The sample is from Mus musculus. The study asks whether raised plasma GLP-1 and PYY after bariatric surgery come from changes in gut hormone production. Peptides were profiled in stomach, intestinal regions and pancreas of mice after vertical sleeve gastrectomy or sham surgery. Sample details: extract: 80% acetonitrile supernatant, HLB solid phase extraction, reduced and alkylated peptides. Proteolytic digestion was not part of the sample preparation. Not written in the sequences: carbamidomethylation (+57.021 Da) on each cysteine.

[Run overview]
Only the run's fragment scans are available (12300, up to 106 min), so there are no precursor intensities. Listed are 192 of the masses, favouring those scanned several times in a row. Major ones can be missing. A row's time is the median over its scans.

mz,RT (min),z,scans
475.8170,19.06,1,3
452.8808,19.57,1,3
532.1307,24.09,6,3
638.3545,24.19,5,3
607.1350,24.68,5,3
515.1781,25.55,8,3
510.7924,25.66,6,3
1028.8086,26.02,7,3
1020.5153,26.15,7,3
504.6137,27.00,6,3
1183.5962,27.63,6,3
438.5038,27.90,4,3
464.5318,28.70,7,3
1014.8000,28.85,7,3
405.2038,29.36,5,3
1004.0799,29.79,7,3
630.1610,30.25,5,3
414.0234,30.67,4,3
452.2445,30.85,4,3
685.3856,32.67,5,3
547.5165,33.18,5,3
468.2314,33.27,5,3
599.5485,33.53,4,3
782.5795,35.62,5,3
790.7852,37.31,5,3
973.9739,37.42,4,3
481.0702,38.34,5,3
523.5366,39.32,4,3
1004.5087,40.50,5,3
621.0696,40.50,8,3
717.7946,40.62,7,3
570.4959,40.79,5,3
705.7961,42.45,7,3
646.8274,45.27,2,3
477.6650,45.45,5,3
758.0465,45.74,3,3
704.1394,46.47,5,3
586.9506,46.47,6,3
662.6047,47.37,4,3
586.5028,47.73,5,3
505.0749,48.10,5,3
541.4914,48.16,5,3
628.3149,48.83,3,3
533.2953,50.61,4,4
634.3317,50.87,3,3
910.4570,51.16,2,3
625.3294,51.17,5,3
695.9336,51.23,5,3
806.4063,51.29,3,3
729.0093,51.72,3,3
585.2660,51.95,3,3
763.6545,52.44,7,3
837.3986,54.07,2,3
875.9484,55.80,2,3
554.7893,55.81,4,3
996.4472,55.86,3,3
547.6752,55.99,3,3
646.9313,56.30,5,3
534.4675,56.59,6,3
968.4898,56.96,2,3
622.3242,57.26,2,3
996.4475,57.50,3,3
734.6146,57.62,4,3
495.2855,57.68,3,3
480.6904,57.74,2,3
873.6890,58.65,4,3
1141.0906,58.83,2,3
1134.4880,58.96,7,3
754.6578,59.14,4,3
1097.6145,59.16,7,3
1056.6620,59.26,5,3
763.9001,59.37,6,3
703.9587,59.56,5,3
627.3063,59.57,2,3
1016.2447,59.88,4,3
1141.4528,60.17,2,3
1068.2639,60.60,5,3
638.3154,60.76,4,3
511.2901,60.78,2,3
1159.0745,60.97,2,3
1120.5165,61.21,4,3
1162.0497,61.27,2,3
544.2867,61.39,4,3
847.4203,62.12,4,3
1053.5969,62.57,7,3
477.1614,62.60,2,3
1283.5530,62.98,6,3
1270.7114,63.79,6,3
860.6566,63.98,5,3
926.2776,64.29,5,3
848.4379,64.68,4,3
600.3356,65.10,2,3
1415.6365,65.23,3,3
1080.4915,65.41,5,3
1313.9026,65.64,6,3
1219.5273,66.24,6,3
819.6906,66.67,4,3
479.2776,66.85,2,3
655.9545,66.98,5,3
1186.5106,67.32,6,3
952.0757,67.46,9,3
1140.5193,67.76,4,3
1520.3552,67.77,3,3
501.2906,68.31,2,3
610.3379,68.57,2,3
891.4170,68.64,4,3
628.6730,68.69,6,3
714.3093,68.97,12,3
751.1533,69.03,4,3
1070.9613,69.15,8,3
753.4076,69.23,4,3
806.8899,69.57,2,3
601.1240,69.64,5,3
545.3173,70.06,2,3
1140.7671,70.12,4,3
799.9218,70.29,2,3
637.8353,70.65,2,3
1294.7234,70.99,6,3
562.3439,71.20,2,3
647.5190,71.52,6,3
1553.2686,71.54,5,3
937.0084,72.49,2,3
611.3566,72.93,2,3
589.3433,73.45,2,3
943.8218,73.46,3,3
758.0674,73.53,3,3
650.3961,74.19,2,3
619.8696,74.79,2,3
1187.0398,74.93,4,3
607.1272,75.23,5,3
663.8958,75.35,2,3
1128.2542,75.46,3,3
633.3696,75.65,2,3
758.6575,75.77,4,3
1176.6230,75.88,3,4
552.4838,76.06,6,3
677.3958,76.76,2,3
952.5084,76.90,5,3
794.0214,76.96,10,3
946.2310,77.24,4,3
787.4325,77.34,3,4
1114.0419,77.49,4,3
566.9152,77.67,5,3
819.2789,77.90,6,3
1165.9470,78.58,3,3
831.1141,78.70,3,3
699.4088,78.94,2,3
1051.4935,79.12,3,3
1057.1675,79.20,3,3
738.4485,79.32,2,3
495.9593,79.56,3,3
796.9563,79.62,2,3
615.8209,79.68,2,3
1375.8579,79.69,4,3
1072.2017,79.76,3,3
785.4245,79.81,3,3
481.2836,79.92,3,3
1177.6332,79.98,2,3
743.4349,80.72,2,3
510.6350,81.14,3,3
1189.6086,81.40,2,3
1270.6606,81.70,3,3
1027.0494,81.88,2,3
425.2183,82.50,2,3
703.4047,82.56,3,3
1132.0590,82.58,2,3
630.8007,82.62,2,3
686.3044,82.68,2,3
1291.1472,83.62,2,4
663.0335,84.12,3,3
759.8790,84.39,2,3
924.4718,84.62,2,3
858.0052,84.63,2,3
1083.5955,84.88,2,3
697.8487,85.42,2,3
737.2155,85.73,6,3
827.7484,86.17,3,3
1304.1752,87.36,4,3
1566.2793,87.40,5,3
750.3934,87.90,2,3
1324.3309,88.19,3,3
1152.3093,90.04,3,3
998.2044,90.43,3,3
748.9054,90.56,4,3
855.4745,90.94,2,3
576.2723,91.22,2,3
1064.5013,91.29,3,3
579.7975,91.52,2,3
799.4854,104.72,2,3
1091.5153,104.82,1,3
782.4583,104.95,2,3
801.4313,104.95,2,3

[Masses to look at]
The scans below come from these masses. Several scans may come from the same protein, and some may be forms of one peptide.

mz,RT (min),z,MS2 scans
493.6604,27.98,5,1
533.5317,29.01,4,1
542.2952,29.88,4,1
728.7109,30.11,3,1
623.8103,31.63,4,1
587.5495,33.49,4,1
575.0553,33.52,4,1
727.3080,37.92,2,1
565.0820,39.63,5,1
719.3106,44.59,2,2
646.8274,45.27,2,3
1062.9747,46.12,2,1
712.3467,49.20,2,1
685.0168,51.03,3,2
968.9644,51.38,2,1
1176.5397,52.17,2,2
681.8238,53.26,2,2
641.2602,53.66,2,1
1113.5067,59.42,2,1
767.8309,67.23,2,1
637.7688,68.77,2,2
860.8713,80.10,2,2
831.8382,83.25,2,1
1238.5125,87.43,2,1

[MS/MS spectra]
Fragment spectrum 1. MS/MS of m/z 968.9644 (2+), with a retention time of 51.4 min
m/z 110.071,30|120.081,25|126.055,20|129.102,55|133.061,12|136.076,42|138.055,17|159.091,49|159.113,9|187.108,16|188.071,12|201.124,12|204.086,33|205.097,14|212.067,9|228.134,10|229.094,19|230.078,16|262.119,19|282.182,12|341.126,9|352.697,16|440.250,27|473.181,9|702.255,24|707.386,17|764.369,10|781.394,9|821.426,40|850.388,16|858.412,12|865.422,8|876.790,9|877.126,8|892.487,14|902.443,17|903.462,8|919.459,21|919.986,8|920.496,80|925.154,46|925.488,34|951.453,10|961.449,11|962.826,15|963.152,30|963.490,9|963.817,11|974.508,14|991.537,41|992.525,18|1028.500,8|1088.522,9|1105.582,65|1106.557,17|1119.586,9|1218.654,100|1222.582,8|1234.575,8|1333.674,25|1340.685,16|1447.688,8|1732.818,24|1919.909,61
Hits: {"VSINGVHNVANIDNNNGW": "99%"}
Protein: Gastrokine-1 (Gkn1, Q9CR36)
Fragment ions: b12 = 1218.654; b9 = 920.496; b11 = 1105.582; immonium W = 159.091; b10 = 991.537; b8 = 821.426; immonium H = 110.071; b13 = 1333.674; y6-NH3 = 702.255; b17 = 1732.818; internal NN = 229.094; y2 = 262.119; b7 = 707.386; internal DN = 230.078; b2 = 187.108; b10-NH3 = 974.508; y1 = 205.097; b17-NH3^2 = 858.412; internal SI = 201.124; b3-H2O = 282.182; internal IN = 228.134; b15^2 = 781.394; y4-NH3 = 473.181; a2 = 159.113; b9-NH3 = 903.462

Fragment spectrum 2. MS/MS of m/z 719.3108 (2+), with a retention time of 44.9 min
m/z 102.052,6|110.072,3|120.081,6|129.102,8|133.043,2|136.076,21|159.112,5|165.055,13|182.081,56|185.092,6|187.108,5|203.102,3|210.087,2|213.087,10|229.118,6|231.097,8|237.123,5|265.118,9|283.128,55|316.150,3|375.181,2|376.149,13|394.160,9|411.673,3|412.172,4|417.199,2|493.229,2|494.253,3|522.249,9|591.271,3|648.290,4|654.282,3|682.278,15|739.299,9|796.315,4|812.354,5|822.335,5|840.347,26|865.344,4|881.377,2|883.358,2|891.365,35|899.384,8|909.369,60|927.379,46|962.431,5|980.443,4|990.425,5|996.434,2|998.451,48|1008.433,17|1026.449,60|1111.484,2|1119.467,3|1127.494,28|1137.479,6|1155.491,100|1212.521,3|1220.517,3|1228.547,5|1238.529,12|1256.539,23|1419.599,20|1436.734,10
Hits: {"RMSFCGTSVETY": "99%"}
Protein: Gastrokine-1 (Gkn1, Q9CR36)
Fragment ions: b10 = 1155.491; b9 = 1026.449; b8-H2O = 909.369; y1 = 182.081; y2 = 283.128; a9 = 998.451; b8 = 927.379; a10 = 1127.494; b7 = 840.347; b11 = 1256.539; immonium Y = 136.076; b9-H2O = 1008.433; b5 = 682.278; b11-H2O = 1238.529; internal ET-H2O = 213.087; y2-H2O = 265.118; y3-H2O = 394.160; b6 = 739.299; b4 = 522.249; internal ET = 231.097; a8 = 899.384; internal VE = 229.118; b10-H2O = 1137.479; immonium F = 120.081; a7 = 812.354; a11 = 1228.547; internal SV = 187.108; b7-H2O = 822.335; internal SV-CO = 159.112; y3 = 412.172; internal ET-CO = 203.102; a4 = 494.253; a5 = 654.282; b7-H2O^2 = 411.673; internal SVE = 316.150; b3 = 375.181; y4-H2O = 493.229; internal TSVE = 417.199; immonium C(cam) = 133.043

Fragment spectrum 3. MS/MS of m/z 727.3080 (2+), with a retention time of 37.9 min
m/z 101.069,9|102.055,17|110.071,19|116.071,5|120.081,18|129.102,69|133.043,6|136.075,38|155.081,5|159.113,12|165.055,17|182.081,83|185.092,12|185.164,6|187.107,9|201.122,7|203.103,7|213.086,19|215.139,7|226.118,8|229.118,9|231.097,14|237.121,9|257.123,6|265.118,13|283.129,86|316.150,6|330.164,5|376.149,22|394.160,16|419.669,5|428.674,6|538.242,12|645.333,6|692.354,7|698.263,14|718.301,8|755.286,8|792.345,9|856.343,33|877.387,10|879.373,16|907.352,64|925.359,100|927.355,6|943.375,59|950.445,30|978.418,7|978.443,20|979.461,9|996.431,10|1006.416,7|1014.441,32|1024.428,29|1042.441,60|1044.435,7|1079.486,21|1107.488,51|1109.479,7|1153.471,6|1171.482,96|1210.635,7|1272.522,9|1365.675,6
Against scan 2, the neutral mass is about 15.99 Da heavier. The peaks in common include that scan's y1 and y2. Moved by the same mass: that scan's b4 to 538.242, b5 to 698.263, b6 to 755.286, b7 to 856.343, b8 to 943.375.
Hits: {"RM[+15.9949]SFCGTSVETY": "99%"}
Protein: Gastrokine-1 (Gkn1, Q9CR36)
Fragment ions: b8-H2O = 925.359; b10 = 1171.482; y2 = 283.129; y1 = 182.081; b9 = 1042.441; b8 = 943.375; b10-CH4SO = 1107.488; immonium Y = 136.075; b7 = 856.343; a9 = 1014.441; b9-H2O = 1024.428; b9-CH4SO = 978.443; internal ET-H2O = 213.086; immonium F = 120.081; immonium E = 102.055; y3-H2O = 394.160; b8-CH4SO = 879.373; b5 = 698.263; internal ET = 231.097; y2-H2O = 265.118; internal SV-CO = 159.113; b4 = 538.242; internal VE = 229.118; b7-CH4SO = 792.345; internal SV = 187.107; b11 = 1272.522; b6 = 755.286; p-H2O^2 = 718.301; internal VE-CO = 201.122; internal ET-CO = 203.103; immonium C(cam) = 133.043; internal SVE = 316.150; b7^2 = 428.674; b10-H2O = 1153.471; internal VET = 330.164; b7-H2O^2 = 419.669

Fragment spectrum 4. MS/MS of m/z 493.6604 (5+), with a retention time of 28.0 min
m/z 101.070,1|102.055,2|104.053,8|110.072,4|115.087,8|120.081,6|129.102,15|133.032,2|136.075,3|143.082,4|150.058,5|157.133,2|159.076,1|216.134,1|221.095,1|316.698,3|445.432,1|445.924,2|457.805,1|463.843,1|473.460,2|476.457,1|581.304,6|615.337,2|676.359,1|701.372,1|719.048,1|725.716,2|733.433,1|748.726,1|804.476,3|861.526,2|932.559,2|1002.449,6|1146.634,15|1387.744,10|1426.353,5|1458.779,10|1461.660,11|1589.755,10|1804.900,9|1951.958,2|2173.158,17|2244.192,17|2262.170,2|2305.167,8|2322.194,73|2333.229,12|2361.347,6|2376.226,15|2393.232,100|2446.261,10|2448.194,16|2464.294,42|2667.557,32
Hits: {"AATRLFSKKSCIVHRMNKDAM": "90%"}
Protein: Gastrokine-1 (Gkn1, Q9CR36)
Fragment ions: y20 = 2393.232; y19 = 2322.194; b19 = 2244.192; y20-NH3 = 2376.226; y12 = 1461.660; y13 = 1589.755; y15 = 1804.900; y19-NH3 = 2305.167; immonium M = 104.053; a2 = 115.087; y8 = 1002.449; immonium F = 120.081; y1 = 150.058; immonium H = 110.072; b2 = 143.082; y16 = 1951.958; b19^3 = 748.726; y2 = 221.095; a3 = 216.134

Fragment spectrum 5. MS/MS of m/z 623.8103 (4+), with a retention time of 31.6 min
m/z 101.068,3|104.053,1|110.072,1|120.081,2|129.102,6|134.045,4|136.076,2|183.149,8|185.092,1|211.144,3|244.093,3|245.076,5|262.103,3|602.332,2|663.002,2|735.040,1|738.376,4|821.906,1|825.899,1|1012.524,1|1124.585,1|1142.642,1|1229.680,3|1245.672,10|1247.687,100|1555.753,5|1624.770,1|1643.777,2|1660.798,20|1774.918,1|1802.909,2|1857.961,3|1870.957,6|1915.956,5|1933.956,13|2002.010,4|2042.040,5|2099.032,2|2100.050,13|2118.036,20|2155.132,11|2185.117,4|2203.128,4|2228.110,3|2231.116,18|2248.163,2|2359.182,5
Hits: {"FSKKSCIVHRMNKDAMPSLQD": "90%"}
Protein: Gastrokine-1 (Gkn1, Q9CR36)
Fragment ions: b18 = 2118.036; b19 = 2231.116; b16 = 1933.956; b20 = 2359.182; b16-H2O = 1915.956; y2-NH3 = 245.076; a19 = 2203.128; y1 = 134.045; y2-H2O = 244.093; y2 = 262.103; immonium F = 120.081; b15 = 1802.909; immonium H = 110.072; immonium M = 104.053; a15 = 1774.918

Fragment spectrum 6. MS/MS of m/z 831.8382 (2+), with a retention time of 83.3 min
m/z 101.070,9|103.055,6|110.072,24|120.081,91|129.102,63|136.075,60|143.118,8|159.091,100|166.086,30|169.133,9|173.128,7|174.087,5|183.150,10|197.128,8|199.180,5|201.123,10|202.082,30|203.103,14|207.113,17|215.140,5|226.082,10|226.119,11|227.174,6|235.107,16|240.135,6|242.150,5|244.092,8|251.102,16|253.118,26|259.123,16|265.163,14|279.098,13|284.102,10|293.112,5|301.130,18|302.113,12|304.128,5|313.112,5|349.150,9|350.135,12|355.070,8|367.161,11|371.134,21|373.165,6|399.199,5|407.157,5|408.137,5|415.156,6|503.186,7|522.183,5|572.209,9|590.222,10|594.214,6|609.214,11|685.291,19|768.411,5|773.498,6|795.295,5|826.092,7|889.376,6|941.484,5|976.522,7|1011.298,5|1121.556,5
Hits: {"DSWNSLWDYENSF": "99%"}
Protein: Gastrokine-1 (Gkn1, Q9CR36)
Fragment ions: immonium W = 159.091; immonium F = 120.081; immonium Y = 136.075; internal NS = 202.082; y1 = 166.086; y2 = 253.118; b3-H2O = 371.134; b6-H2O = 685.291; internal WN = 301.130; y2-H2O = 235.107; internal DY-CO = 251.102; internal DY = 279.098; y3-NH3 = 350.135; internal WD = 302.113; y3 = 367.161; internal SL = 201.123; b5 = 590.222; internal EN-H2O = 226.082; y3-H2O = 349.150; b5-H2O = 572.209; internal EN = 244.092; internal SL-CO = 173.128; b4 = 503.186; b7 = 889.376; internal WDYE = 594.214; internal DYE = 408.137; internal NS-CO = 174.087; internal YE = 293.112; internal DYEN = 522.183; internal YEN = 407.157

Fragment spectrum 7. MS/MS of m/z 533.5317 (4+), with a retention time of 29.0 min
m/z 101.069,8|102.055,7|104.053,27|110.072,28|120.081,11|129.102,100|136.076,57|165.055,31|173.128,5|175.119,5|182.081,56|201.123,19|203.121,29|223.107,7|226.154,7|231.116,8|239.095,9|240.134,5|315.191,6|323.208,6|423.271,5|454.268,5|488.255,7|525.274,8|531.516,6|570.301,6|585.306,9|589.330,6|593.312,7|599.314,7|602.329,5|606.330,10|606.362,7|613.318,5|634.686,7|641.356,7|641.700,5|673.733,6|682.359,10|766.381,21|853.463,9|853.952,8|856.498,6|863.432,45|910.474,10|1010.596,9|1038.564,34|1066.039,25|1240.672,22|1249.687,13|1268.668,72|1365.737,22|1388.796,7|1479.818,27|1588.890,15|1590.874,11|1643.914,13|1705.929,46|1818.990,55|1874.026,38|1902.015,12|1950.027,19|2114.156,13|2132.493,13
Hits: {"MVKEQKGKGPGGAPPKDLMY": "90%"}
Protein: Gastrokine-1 (Gkn1, Q9CR36)
Fragment ions: b13 = 1268.668; immonium Y = 136.076; y1 = 182.081; b18 = 1818.990; b17 = 1705.929; y7 = 863.432; a2 = 203.121; immonium M = 104.053; b14 = 1365.737; y6 = 766.381; b19 = 1950.027; b16 = 1590.874; internal PPKDLM = 682.359; b17^2 = 853.463; internal PKDLM = 585.306; b2 = 231.116; immonium Q = 101.069; b12^2 = 599.314; immonium E = 102.055; internal PK = 226.154; b4 = 488.255; internal PPK = 323.208; internal PKDL = 454.268

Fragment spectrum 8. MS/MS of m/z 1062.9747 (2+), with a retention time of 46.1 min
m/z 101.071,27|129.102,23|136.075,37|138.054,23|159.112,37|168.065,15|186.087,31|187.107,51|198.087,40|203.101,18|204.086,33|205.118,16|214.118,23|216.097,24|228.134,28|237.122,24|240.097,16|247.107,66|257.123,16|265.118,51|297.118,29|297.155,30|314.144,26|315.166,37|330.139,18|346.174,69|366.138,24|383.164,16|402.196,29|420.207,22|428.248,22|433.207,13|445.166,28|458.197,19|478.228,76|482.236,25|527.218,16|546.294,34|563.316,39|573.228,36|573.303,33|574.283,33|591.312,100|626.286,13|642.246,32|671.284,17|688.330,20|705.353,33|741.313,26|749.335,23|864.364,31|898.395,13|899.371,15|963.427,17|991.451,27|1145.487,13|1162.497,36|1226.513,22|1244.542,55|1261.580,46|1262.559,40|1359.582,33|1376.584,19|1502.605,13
Hits: {"YTVNINGNDGNVDGSGQQSVS": "99%"}
Protein: Gastrokine-1 (Gkn1, Q9CR36)
Fragment ions: b5 = 591.312; b4 = 478.228; b3-H2O = 346.174; b2-H2O = 247.107; b12-NH3 = 1244.542; y2-H2O = 187.107; b2 = 265.118; b12 = 1261.580; internal QS-H2O = 198.087; a5 = 563.316; immonium Y = 136.075; internal TVN = 315.166; b11 = 1162.497; b13-NH3 = 1359.582; b5-NH3 = 574.283; b6 = 705.353; b5-H2O = 573.303; internal GQ = 186.087; y9 = 864.364; internal TVN-H2O = 297.155; y4-H2O = 402.196; internal NI = 228.134; immonium Q = 101.071; b9 = 991.451; internal GQQ = 314.144; internal QS = 216.097; a2 = 237.122; internal VN = 214.118; y8 = 749.335; y4 = 420.207; internal TVNI = 428.248; b6-NH3 = 688.330; b13 = 1376.584; internal GSGQ = 330.139; y10 = 963.427; internal QQ = 257.123; y2 = 205.118; b11-NH3 = 1145.487

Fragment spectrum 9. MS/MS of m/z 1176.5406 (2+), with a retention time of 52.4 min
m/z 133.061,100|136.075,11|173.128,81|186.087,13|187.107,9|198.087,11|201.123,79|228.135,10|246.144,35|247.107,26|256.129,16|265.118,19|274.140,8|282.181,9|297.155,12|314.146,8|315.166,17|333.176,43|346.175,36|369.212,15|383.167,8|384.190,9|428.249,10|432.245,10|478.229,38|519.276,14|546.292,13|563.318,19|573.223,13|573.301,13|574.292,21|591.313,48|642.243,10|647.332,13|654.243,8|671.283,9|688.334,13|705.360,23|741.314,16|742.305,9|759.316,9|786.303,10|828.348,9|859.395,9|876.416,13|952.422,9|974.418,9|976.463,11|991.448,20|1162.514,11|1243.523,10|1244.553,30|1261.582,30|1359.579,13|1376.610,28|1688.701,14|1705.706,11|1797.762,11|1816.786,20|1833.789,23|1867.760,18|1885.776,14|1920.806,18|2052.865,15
Relative to scan 8, the neutral mass is about 227.13 Da heavier. Recurring here: scan 8's b2, b4, b5, b6, b9, b11, b12 and b13. Shifted by that mass: that scan's y2 to 432.245 (y4 here), y4 to 647.332 (y6 here), y8 to 976.463 (y10 here).
Hits: {"YTVNINGNDGNVDGSGQQSVSIN": "99%"}
Protein: Gastrokine-1 (Gkn1, Q9CR36)
Fragment ions: y1 = 133.061; internal TV-CO = 173.128; internal TV = 201.123; b5 = 591.313; y3 = 333.176; b4 = 478.229; b3-H2O = 346.175; y2 = 246.144; b12 = 1261.582; b12-NH3 = 1244.553; b13 = 1376.610; b2-H2O = 247.107; b6 = 705.360; b18 = 1833.789; b5-NH3 = 574.292; b9 = 991.448; b18-NH3 = 1816.786; b2 = 265.118; a5 = 563.318; b19 = 1920.806; y3-H2O = 315.166; internal SVS-H2O = 256.129; b17-NH3 = 1688.701; y5 = 519.276; y6 = 647.332; b13-NH3 = 1359.579; internal GQ = 186.087; b5-H2O = 573.301; b6-NH3 = 688.334; b8 = 876.416; y10 = 976.463; b11 = 1162.514; immonium Y = 136.075; y2-H2O = 228.135; y4 = 432.245; internal TVNI = 428.249; internal SV = 187.107; b9-NH3 = 974.418; b8-NH3 = 859.395; internal GQQ = 314.146; internal SVS = 274.140

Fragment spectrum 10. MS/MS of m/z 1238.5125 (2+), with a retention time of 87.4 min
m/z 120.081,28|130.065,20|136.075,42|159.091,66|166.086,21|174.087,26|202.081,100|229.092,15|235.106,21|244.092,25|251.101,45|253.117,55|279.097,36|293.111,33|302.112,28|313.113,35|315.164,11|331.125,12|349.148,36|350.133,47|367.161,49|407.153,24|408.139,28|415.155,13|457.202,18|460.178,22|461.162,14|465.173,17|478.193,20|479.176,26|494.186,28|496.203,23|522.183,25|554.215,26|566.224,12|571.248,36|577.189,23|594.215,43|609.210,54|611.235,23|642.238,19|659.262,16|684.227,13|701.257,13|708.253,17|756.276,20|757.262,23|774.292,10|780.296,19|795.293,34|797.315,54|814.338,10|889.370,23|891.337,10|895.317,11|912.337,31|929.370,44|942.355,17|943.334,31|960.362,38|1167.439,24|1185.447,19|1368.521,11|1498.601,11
Relative to scan 6, this peptide measures about 813.35 Da heavier. The peaks in common include scan 6's y1, y2 and y3.
Hits: {"IDNNNGWDSWNSLWDYENSF": "99%"}
Protein: Gastrokine-1 (Gkn1, Q9CR36)
Fragment ions: internal NS = 202.081; immonium W = 159.091; y2 = 253.117; b7-NH3 = 797.315; y3 = 367.161; y3-NH3 = 350.133; internal DY-CO = 251.101; b8 = 929.370; internal WDYE = 594.215; immonium Y = 136.075; y7 = 960.362; y3-H2O = 349.148; internal DY = 279.097; b5 = 571.248; internal ENS-H2O = 313.113; internal YE = 293.111; y7-NH3 = 943.334; b8-NH3 = 912.337; internal YENS = 494.186; internal DYE = 408.139; immonium F = 120.081; internal WD = 302.112; internal NS-CO = 174.087; y4-NH3 = 479.176; b5-NH3 = 554.215; internal EN = 244.092; internal DYEN = 522.183; internal YEN = 407.153; y6-NH3 = 757.262; y4 = 496.203; b6-NH3 = 611.235; y1 = 166.086; y2-H2O = 235.106; y6-H2O = 756.276; y4-H2O = 478.193; y5-NH3 = 642.238; b10-NH3 = 1185.447; b4 = 457.202; y7-H2O = 942.355; internal WDY = 465.173; y5 = 659.262; internal NN = 229.092; internal ENS = 331.125; a3 = 315.164; y6 = 774.292; b7 = 814.338

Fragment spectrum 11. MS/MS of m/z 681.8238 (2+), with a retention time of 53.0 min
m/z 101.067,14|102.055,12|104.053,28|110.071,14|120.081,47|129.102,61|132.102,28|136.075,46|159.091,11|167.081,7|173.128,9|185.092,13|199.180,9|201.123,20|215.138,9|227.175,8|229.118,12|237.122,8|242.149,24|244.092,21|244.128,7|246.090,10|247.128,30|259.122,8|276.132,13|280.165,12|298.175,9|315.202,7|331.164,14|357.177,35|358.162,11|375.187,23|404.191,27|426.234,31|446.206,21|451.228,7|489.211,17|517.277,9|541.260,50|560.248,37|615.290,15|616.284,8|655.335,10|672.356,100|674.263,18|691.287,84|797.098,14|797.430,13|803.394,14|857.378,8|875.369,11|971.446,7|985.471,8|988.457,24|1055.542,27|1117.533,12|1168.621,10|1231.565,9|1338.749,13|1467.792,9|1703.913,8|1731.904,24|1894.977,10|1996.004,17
Hits: {"MNKDAMPSLQDL": "99%"}
Protein: Gastrokine-1 (Gkn1, Q9CR36)
Fragment ions: y6 = 672.356; b6 = 691.287; internal PSLQD = 541.260; b5 = 560.248; y3-H2O = 357.177; internal PSLQ = 426.234; y2 = 247.128; immonium M = 104.053; y1 = 132.102; b9 = 988.457; internal LQ = 242.149; y3 = 375.187; internal KDAM = 446.206; internal QD = 244.092; internal SL = 201.123; b6-NH3 = 674.263; b4 = 489.211; y7 = 803.394; internal PS = 185.092; internal PSL-H2O = 280.165; y2-H2O = 229.118; y3-NH3 = 358.162; b8 = 875.369; b2 = 246.090; internal PSL = 298.175; internal SL-CO = 173.128; internal PS-H2O = 167.081; internal KD = 244.128

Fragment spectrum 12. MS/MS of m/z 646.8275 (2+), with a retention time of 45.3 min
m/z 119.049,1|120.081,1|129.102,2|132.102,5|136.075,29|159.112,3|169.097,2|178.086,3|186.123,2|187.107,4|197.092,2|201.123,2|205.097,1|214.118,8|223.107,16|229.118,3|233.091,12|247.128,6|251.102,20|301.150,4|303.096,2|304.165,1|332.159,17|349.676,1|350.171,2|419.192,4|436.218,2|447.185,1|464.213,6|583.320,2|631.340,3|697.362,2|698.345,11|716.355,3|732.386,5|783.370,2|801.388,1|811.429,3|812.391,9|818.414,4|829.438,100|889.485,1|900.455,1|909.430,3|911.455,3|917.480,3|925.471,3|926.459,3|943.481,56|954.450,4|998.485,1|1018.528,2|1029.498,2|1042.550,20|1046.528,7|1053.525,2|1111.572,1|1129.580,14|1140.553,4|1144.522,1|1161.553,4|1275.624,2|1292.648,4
Hits: {"YSVNPTRVEDL": "99%"}
Protein: Gastrokine-1 (Gkn1, Q9CR36)
Fragment ions: y7 = 829.438; y8 = 943.481; immonium Y = 136.075; b2 = 251.102; y9 = 1042.550; b3-H2O = 332.159; a2 = 223.107; y10 = 1129.580; b2-H2O = 233.091; internal PTRVED = 698.345; internal VN = 214.118; b9 = 1046.528; y2 = 247.128; b4 = 464.213; y6 = 732.386; y1 = 132.102; internal SV = 187.107; b10 = 1161.553; internal SVN = 301.150; p = 1292.648; b7 = 818.414; y8-NH3 = 926.459; y8-H2O = 925.471; internal SV-CO = 159.112; y5 = 631.340; y7-H2O = 811.429; b8 = 917.480; y2-H2O = 229.118; internal PTRVE = 583.320; internal VN-CO = 186.123; b3 = 350.171; internal SV-H2O = 169.097; b9-NH3 = 1029.498; a9 = 1018.528; a4 = 436.218; a8 = 889.485; b4-NH3 = 447.185; b10-NH3 = 1144.522; b8-NH3 = 900.455; b7-NH3 = 801.388; y10-H2O = 1111.572

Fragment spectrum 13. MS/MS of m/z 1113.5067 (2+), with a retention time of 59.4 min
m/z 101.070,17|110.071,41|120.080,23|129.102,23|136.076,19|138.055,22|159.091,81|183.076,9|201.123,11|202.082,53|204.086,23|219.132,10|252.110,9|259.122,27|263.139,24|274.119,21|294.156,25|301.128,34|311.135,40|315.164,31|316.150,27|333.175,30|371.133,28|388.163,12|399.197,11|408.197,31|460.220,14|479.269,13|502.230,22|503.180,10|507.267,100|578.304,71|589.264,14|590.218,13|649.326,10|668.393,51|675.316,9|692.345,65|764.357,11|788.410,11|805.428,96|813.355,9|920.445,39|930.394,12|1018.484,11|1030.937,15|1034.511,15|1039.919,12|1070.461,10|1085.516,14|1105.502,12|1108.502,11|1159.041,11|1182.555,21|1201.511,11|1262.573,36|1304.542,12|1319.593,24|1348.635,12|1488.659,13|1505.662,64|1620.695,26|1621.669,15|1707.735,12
Hits: {"GVHNVANIDNNNGWDSWNSL": "99%"}
Protein: Gastrokine-1 (Gkn1, Q9CR36)
Fragment ions: b5 = 507.267; b8 = 805.428; immonium W = 159.091; b6 = 578.304; b7 = 692.345; b14 = 1505.662; internal NS = 202.082; immonium H = 110.071; b9 = 920.445; b12 = 1262.573; internal WN = 301.128; b4 = 408.197; y3-H2O = 315.164; y3 = 333.175; y3-NH3 = 316.150; b15 = 1620.695; b3 = 294.156; b13 = 1319.593; a2 = 129.102; y4-NH3 = 502.230; internal SW = 274.119; b10 = 1034.511; y5-NH3 = 589.264; a5 = 479.269; b14-NH3 = 1488.659; b16 = 1707.735; b8-NH3 = 788.410; internal NVAN = 399.197; y2-H2O = 201.123; y2 = 219.132; b7-NH3 = 675.316

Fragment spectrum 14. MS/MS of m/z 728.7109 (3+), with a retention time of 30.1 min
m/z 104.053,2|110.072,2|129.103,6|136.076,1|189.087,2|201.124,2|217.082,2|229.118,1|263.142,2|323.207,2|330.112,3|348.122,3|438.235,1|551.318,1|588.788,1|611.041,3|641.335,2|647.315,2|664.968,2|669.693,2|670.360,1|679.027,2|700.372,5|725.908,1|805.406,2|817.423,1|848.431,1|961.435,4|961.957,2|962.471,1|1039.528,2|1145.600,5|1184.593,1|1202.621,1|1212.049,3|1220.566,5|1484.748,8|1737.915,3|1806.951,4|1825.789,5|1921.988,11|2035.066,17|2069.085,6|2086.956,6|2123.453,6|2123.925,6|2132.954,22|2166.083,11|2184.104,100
Hits: {"DTMVKEQKGKGPGGAPPKDLM": "99%"}
Protein: Gastrokine-1 (Gkn1, Q9CR36)
Fragment ions: p = 2184.104; b20 = 2035.066; b19 = 1921.988; b15 = 1484.748; y20 = 2069.085; b10 = 1145.600; y6 = 700.372; b18 = 1806.951; y17 = 1737.915; b3 = 348.122; b3-H2O = 330.112; internal PPK = 323.207; immonium M = 104.053; y11 = 1039.528; b12-H2O^2 = 641.335; a2 = 189.087; y2 = 263.142; b2 = 217.082; internal PPKDL = 551.318; b11 = 1202.621; b11-H2O = 1184.593; internal PPKD = 438.235

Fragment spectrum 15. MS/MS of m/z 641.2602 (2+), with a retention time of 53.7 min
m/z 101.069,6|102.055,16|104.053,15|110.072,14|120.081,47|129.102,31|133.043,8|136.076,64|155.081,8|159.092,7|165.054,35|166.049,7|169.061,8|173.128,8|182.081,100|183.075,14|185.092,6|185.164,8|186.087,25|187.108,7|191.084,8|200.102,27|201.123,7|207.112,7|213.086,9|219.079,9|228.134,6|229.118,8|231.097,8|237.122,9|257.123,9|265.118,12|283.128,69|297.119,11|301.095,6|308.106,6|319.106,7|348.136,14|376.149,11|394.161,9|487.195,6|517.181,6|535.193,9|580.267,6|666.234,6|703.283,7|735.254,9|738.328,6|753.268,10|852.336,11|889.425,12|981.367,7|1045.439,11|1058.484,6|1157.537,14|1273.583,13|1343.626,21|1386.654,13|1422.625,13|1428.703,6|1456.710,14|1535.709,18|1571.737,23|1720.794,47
Relative to scan 2, the neutral mass is about 156.10 Da lighter. Shared peaks include scan 2's y1 and y2. Moved by the same mass: that scan's b3 to 219.079 (b2 here).
Hits: {"MSFCGTSVETY": "90%"}
Protein: Gastrokine-1 (Gkn1, Q9CR36)
Fragment ions: y1 = 182.081; y2 = 283.128; immonium Y = 136.076; immonium F = 120.081; immonium E = 102.055; immonium M = 104.053; b3-H2O = 348.136; y2-H2O = 265.118; y9-H2O = 1045.439; b8-H2O = 852.336; b7-H2O = 753.268; b2 = 219.079; internal ET-H2O = 213.086; y3-H2O = 394.161; internal ET = 231.097; immonium C(cam) = 133.043; internal VE = 229.118; a2 = 191.084; internal SV = 187.108; internal VE-CO = 201.123; internal CGT = 319.106; b9-H2O = 981.367; y5-H2O = 580.267; b6-H2O = 666.234; internal FC = 308.106; y7-H2O = 738.328; internal CGT-H2O = 301.095

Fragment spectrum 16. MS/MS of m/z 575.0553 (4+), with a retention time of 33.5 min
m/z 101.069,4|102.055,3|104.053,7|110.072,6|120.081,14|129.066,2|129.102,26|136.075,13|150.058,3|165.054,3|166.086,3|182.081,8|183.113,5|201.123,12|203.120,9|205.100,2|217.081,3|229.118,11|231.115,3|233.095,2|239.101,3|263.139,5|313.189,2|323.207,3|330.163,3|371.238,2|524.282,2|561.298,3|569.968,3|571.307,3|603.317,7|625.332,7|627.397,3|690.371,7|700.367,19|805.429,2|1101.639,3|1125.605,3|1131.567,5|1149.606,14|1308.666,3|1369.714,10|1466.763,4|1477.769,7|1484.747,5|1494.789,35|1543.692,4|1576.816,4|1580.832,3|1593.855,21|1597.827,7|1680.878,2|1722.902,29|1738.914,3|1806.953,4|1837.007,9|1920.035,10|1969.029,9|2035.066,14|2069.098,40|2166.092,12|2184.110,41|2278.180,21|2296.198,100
Against scan 14, this peptide measures about 113.08 Da heavier. Recurring here: scan 14's y2, y6 and y20. Shifted by that mass: that scan's b2 to 330.163 (b3 here), b15 to 1597.827 (b16 here), b18 to 1920.035 (b19 here), b19 to 2035.066 (b20 here).
Hits: {"LDTMVKEQKGKGPGGAPPKDLM": "90%"}
Protein: Gastrokine-1 (Gkn1, Q9CR36)
Fragment ions: y21 = 2184.110; y20 = 2069.098; y6 = 700.367; b20 = 2035.066; y12-H2O = 1149.606; a2 = 201.123; y21-H2O = 2166.092; b2 = 229.118; b19 = 1920.035; y18 = 1837.007; b16 = 1597.827; y20^3 = 690.371; immonium M = 104.053; y5 = 603.317; y2 = 263.139; immonium E = 102.055; b16-NH3 = 1580.832; internal PPK = 323.207; y1 = 150.058; b3 = 330.163; internal KGKG = 371.238; y16^2 = 805.429

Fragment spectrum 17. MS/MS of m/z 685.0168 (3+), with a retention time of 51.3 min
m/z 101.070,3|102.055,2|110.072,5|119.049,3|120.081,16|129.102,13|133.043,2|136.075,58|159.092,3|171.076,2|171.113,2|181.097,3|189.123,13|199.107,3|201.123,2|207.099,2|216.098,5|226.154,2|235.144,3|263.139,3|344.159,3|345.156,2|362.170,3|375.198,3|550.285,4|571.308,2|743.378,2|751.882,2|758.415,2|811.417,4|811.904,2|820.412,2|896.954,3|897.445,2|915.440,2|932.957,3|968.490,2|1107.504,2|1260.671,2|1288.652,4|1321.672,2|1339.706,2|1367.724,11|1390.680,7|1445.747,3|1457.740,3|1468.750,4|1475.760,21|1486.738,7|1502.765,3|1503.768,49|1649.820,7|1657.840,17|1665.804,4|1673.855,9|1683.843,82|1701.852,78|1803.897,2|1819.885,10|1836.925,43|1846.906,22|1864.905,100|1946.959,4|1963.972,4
Hits: {"NTFGPKIAGMCRGIPTYVA": "90%"}
Protein: Gastrokine-1 (Gkn1, Q9CR36)
Fragment ions: b17 = 1864.905; b16-H2O = 1683.843; b16 = 1701.852; immonium Y = 136.075; b14 = 1503.768; a17 = 1836.925; b17-H2O = 1846.906; a14 = 1475.760; immonium F = 120.081; y2 = 189.123; y16-NH3 = 1673.855; b14-NH3 = 1486.738; b13 = 1390.680; b2 = 216.098; b18-NH3 = 1946.959; b18 = 1963.972; y5 = 550.285; internal PT = 199.107; internal PT-H2O = 181.097; internal YV-CO = 235.144; internal PTY = 362.170; b17^2 = 932.957; internal YV = 263.139; internal PTY-H2O = 344.159; internal PK = 226.154; y2-H2O = 171.113; b14-H2O^2 = 743.378; b7 = 758.415; immonium C(cam) = 133.043; b3-H2O = 345.156

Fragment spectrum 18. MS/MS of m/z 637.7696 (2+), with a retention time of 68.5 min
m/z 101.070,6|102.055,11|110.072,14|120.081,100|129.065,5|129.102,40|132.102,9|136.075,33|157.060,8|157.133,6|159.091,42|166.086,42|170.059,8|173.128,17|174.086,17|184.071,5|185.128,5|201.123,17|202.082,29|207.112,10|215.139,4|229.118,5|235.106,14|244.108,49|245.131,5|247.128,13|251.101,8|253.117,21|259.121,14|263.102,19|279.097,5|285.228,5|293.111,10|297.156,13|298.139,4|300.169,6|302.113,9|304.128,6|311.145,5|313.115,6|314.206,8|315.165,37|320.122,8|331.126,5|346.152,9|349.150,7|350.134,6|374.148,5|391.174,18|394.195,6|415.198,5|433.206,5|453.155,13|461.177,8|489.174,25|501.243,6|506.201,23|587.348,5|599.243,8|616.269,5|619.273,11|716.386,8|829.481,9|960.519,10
Against scan 6, the neutral mass is about 388.14 Da lighter. Recurring here: scan 6's y1 and y2. Moved by the same mass: that scan's b5 to 202.082 (b2 here), b7 to 501.243 (b4 here).
Hits: {"NSLWDYENSF": "98%"}
Protein: Gastrokine-1 (Gkn1, Q9CR36)
Fragment ions: immonium F = 120.081; immonium W = 159.091; y1 = 166.086; b3 = 315.165; immonium Y = 136.075; b2 = 202.082; y2 = 253.117; internal SL = 201.123; internal SL-CO = 173.128; a2 = 174.086; y2-H2O = 235.106; b3-H2O = 297.156; immonium E = 102.055; internal YE = 293.111; internal WD = 302.113; b5-NH3 = 599.243; internal DY-CO = 251.101; y3-H2O = 349.150; internal ENS-H2O = 313.115; b4 = 501.243; y3-NH3 = 350.134; internal LW = 300.169; b2-H2O = 184.071; b5 = 616.269; internal ENS = 331.126; internal LWD = 415.198; internal DY = 279.097; b3-NH3 = 298.139

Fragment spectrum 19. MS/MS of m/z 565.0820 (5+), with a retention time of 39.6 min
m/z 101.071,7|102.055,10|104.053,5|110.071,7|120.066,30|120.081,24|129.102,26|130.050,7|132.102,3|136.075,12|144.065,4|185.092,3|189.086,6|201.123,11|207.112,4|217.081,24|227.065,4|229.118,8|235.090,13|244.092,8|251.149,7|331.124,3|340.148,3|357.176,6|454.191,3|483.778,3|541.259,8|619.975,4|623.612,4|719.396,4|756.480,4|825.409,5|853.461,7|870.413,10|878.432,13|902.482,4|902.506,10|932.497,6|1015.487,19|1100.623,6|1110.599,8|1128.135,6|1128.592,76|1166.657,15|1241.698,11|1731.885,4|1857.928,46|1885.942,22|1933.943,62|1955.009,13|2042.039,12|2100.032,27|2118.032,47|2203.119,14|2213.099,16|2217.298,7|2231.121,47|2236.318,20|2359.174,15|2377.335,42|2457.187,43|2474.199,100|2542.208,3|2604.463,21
Compared with scan 5, the neutral mass is about 329.16 Da heavier. Recurring here: scan 5's b16, b18, b19 and b20.
Hits: {"FSKKSCIVHRMNKDAMPSLQDLDT": "90%"}
Protein: Gastrokine-1 (Gkn1, Q9CR36)
Fragment ions: b21 = 2474.199; b16 = 1933.943; b19 = 2231.121; b18 = 2118.032; b21-NH3 = 2457.187; y1 = 120.066; b18-H2O = 2100.032; y2-H2O = 217.081; immonium F = 120.081; b19-H2O = 2213.099; b20 = 2359.174; a19 = 2203.119; y2 = 235.090; internal SL = 201.123; y1-H2O = 102.055; y8-H2O = 870.413; internal DL = 229.118; internal QD = 244.092; internal PSLQD = 541.259; immonium H = 110.071; immonium Q = 101.071; b8-H2O = 932.497; internal LQD = 357.176; immonium M = 104.053; b21^3 = 825.409; b14 = 1731.885; a2 = 207.112; internal PS = 185.092

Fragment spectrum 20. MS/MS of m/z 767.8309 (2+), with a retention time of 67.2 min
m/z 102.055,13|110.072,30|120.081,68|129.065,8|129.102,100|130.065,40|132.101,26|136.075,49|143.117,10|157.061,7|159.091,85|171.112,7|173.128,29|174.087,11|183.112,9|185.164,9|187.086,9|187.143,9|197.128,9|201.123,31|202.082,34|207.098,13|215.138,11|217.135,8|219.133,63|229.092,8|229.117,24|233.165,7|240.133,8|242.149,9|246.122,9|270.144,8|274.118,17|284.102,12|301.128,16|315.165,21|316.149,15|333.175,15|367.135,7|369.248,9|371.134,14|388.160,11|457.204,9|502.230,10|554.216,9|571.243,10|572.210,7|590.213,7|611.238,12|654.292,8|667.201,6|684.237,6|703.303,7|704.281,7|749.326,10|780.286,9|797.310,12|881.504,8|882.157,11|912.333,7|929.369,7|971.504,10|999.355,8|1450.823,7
Against scan 10, the neutral mass is about 941.36 Da lighter. Shared peaks include scan 10's b4, b5 and b8.
Hits: {"IDNNNGWDSWNSL": "99%"}
Protein: Gastrokine-1 (Gkn1, Q9CR36)
Fragment ions: immonium W = 159.091; y2 = 219.133; a2 = 201.123; y1 = 132.101; b2 = 229.117; a3 = 315.165; y3-NH3 = 316.149; y3 = 333.175; b6-NH3 = 611.238; b7-NH3 = 797.310; internal SWN = 388.160; b5 = 571.243; y4-NH3 = 502.230; b4 = 457.204; b5-NH3 = 554.216; b8 = 929.369; b8-NH3 = 912.333; y6-NH3 = 704.281; y6-H2O = 703.303

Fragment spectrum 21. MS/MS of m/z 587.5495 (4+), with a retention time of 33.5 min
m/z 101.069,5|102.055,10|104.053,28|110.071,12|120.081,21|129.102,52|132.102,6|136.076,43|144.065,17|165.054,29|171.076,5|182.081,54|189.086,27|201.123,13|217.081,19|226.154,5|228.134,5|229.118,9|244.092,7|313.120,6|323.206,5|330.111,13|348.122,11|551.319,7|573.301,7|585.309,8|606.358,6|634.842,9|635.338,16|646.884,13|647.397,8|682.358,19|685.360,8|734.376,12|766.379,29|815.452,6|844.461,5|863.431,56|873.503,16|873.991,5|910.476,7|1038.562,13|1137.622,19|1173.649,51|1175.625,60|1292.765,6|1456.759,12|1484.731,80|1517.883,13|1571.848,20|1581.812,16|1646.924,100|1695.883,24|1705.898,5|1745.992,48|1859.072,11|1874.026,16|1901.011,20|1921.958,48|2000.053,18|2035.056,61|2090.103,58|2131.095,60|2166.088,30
Relative to scan 14, this peptide measures about 163.06 Da heavier. The peaks in common include scan 14's b2, b3, b15, b19 and b20. Moved by the same mass: scan 14's y6 to 863.431 (y7 here), y17 to 1901.011 (y18 here).
Hits: {"DTMVKEQKGKGPGGAPPKDLMY": "90%"}
Protein: Gastrokine-1 (Gkn1, Q9CR36)
Fragment ions: b15 = 1484.731; b20 = 2035.056; y20 = 2131.095; y7 = 863.431; y1 = 182.081; b19 = 1921.958; immonium Y = 136.076; b21 = 2166.088; y6 = 766.379; immonium M = 104.053; a2 = 189.086; y18 = 1901.011; internal PPKDLM = 682.358; b2 = 217.081; y19 = 2000.053; b16 = 1581.812; internal DL-CO = 201.123; b3-H2O = 330.111; a15 = 1456.759; b3 = 348.122; immonium E = 102.055; internal DL = 229.118; internal PKDLM = 585.309; internal PPKDL = 551.319; b10^2 = 573.301; y2 = 313.120; immonium Q = 101.069; internal PK = 226.154; internal PPK = 323.206

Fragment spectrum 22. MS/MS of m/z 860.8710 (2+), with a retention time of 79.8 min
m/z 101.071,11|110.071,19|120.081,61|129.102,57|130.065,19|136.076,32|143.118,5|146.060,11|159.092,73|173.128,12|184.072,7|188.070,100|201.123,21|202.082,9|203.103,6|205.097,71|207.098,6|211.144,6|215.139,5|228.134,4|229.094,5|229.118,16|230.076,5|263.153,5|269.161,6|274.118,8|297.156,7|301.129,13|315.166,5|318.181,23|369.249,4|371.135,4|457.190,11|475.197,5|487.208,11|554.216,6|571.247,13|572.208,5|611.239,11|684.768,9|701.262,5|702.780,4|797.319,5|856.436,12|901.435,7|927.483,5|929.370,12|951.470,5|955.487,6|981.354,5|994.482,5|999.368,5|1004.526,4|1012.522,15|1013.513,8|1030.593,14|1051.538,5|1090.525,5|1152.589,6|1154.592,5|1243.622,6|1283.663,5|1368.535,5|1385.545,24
Against scan 20, this peptide measures about 186.08 Da heavier. The peaks in common include that scan's b2, b5 and b8. Moved by the same mass: that scan's y1 to 318.181 (y2 here).
Hits: {"IDNNNGWDSWNSLW": "90%"}
Protein: Gastrokine-1 (Gkn1, Q9CR36)
Fragment ions: immonium W = 159.092; y1 = 205.097; b12-H2O = 1385.545; y2 = 318.181; a2 = 201.123; b2 = 229.118; b5 = 571.247; b8 = 929.370; b6-NH3 = 611.239; b5-NH3 = 554.216; b7-NH3 = 797.319; internal SWNS = 475.197; a3 = 315.166

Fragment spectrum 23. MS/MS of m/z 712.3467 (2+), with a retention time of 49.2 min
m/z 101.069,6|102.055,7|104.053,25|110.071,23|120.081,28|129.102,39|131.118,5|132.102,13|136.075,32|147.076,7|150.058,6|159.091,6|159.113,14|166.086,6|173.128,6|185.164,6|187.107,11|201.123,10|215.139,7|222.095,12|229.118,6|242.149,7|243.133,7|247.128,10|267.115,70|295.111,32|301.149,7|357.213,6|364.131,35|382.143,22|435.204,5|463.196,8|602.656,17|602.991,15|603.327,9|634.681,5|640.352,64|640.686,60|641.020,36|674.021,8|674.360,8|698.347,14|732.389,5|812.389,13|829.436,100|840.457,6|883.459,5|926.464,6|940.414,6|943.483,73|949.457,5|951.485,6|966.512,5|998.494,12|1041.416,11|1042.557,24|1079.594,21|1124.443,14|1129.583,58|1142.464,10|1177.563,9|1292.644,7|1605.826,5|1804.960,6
Against scan 12, the neutral mass is about 131.04 Da heavier. Recurring here: scan 12's y1, y2, y6, y7, y8, y9 and y10. Moved by the same mass: that scan's b2 to 382.143 (b3 here), b7 to 949.457 (b8 here), b9 to 1177.563 (b10 here).
Hits: {"MYSVNPTRVEDL": "99%"}
Protein: Gastrokine-1 (Gkn1, Q9CR36)
Fragment ions: y7 = 829.436; y8 = 943.483; a2 = 267.115; y10 = 1129.583; b3-H2O = 364.131; b2 = 295.111; immonium Y = 136.075; immonium M = 104.053; y9 = 1042.557; b3 = 382.143; internal SV-CO = 159.113; internal PTRVED = 698.347; y1 = 132.102; internal SV = 187.107; y2 = 247.128; b10 = 1177.563; b4-H2O = 463.196; immonium E = 102.055; internal SVN = 301.149; y11 = 1292.644; y8-NH3 = 926.464; y2-H2O = 229.118; y6 = 732.389; b8 = 949.457

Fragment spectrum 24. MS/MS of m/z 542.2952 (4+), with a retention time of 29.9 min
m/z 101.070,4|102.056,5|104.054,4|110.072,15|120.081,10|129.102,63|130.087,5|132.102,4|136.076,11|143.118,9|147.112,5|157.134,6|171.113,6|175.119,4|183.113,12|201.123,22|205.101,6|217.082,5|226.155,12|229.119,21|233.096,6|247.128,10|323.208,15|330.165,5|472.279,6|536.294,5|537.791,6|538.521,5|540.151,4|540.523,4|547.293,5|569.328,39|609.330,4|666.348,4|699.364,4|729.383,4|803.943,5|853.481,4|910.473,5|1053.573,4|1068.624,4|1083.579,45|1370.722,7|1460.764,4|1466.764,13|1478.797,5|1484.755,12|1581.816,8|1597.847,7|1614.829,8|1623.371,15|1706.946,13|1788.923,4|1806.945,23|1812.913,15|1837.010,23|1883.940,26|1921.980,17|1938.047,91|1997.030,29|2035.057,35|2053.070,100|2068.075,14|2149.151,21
Against scan 16, the neutral mass is about 131.04 Da lighter. Recurring here: that scan's b2, b3, b16 and b20. Shifted by that mass: that scan's y2 to 132.102 (y1 here), y5 to 472.279 (y4 here), y6 to 569.328 (y5 here), y20 to 1938.047 (y19 here), y21 to 2053.070 (y20 here).
Hits: {"LDTMVKEQKGKGPGGAPPKDL": "99%"}
Protein: Gastrokine-1 (Gkn1, Q9CR36)
Fragment ions: y20 = 2053.070; y19 = 1938.047; p^2 = 1083.579; y5 = 569.328; b20 = 2035.057; y18 = 1837.010; a2 = 201.123; b2 = 229.119; internal PPK = 323.208; internal PK = 226.155; y2 = 247.128; b16 = 1597.847; internal TM = 233.096; p-H2O^4 = 537.791; y4 = 472.279; internal TM-CO = 205.101; y16^2 = 803.943; y16^3 = 536.294; immonium E = 102.056; y15 = 1478.797; internal DT = 217.082; b3 = 330.165; immonium Q = 101.070; y15-H2O = 1460.764; y1 = 132.102; immonium M = 104.054; y17^2 = 853.481

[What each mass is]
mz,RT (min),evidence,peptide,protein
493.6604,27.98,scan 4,AATRLFSKKSCIVHRMNKDAM,Gkn1
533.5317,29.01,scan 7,MVKEQKGKGPGGAPPKDLMY,Gkn1
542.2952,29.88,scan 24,LDTMVKEQKGKGPGGAPPKDL,Gkn1
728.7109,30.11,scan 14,DTMVKEQKGKGPGGAPPKDLM,Gkn1
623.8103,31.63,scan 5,FSKKSCIVHRMNKDAMPSLQD,Gkn1
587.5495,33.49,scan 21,DTMVKEQKGKGPGGAPPKDLMY,Gkn1
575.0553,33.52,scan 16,LDTMVKEQKGKGPGGAPPKDLM,Gkn1
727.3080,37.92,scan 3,RM[+15.9949]SFCGTSVETY,Gkn1
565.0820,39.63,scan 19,FSKKSCIVHRMNKDAMPSLQDLDT,Gkn1
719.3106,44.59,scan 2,RMSFCGTSVETY,Gkn1
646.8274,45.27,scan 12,YSVNPTRVEDL,Gkn1
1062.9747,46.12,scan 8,YTVNINGNDGNVDGSGQQSVS,Gkn1
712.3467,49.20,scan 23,MYSVNPTRVEDL,Gkn1
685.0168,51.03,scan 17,NTFGPKIAGMCRGIPTYVA,Gkn1
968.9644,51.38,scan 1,VSINGVHNVANIDNNNGW,Gkn1
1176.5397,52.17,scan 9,YTVNINGNDGNVDGSGQQSVSIN,Gkn1
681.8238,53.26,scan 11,MNKDAMPSLQDL,Gkn1
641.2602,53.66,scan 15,MSFCGTSVETY,Gkn1
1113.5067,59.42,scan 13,GVHNVANIDNNNGWDSWNSL,Gkn1
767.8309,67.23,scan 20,IDNNNGWDSWNSL,Gkn1
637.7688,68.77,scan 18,NSLWDYENSF,Gkn1
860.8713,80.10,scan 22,IDNNNGWDSWNSLW,Gkn1
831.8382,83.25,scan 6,DSWNSLWDYENSF,Gkn1
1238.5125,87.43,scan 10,IDNNNGWDSWNSLWDYENSF,Gkn1

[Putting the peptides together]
- Scans 1, 2, 3, 4, 5, 6, 7, 8, 9, 10, 11, 12, 13, 14, 15, 16, 17, 18, 19, 20, 21, 22, 23 and 24: 23 peptides of Gastrokine-1 (Gkn1, Q9CR36). These scans cover residues 21-148 and 173-184 of its 184 residues.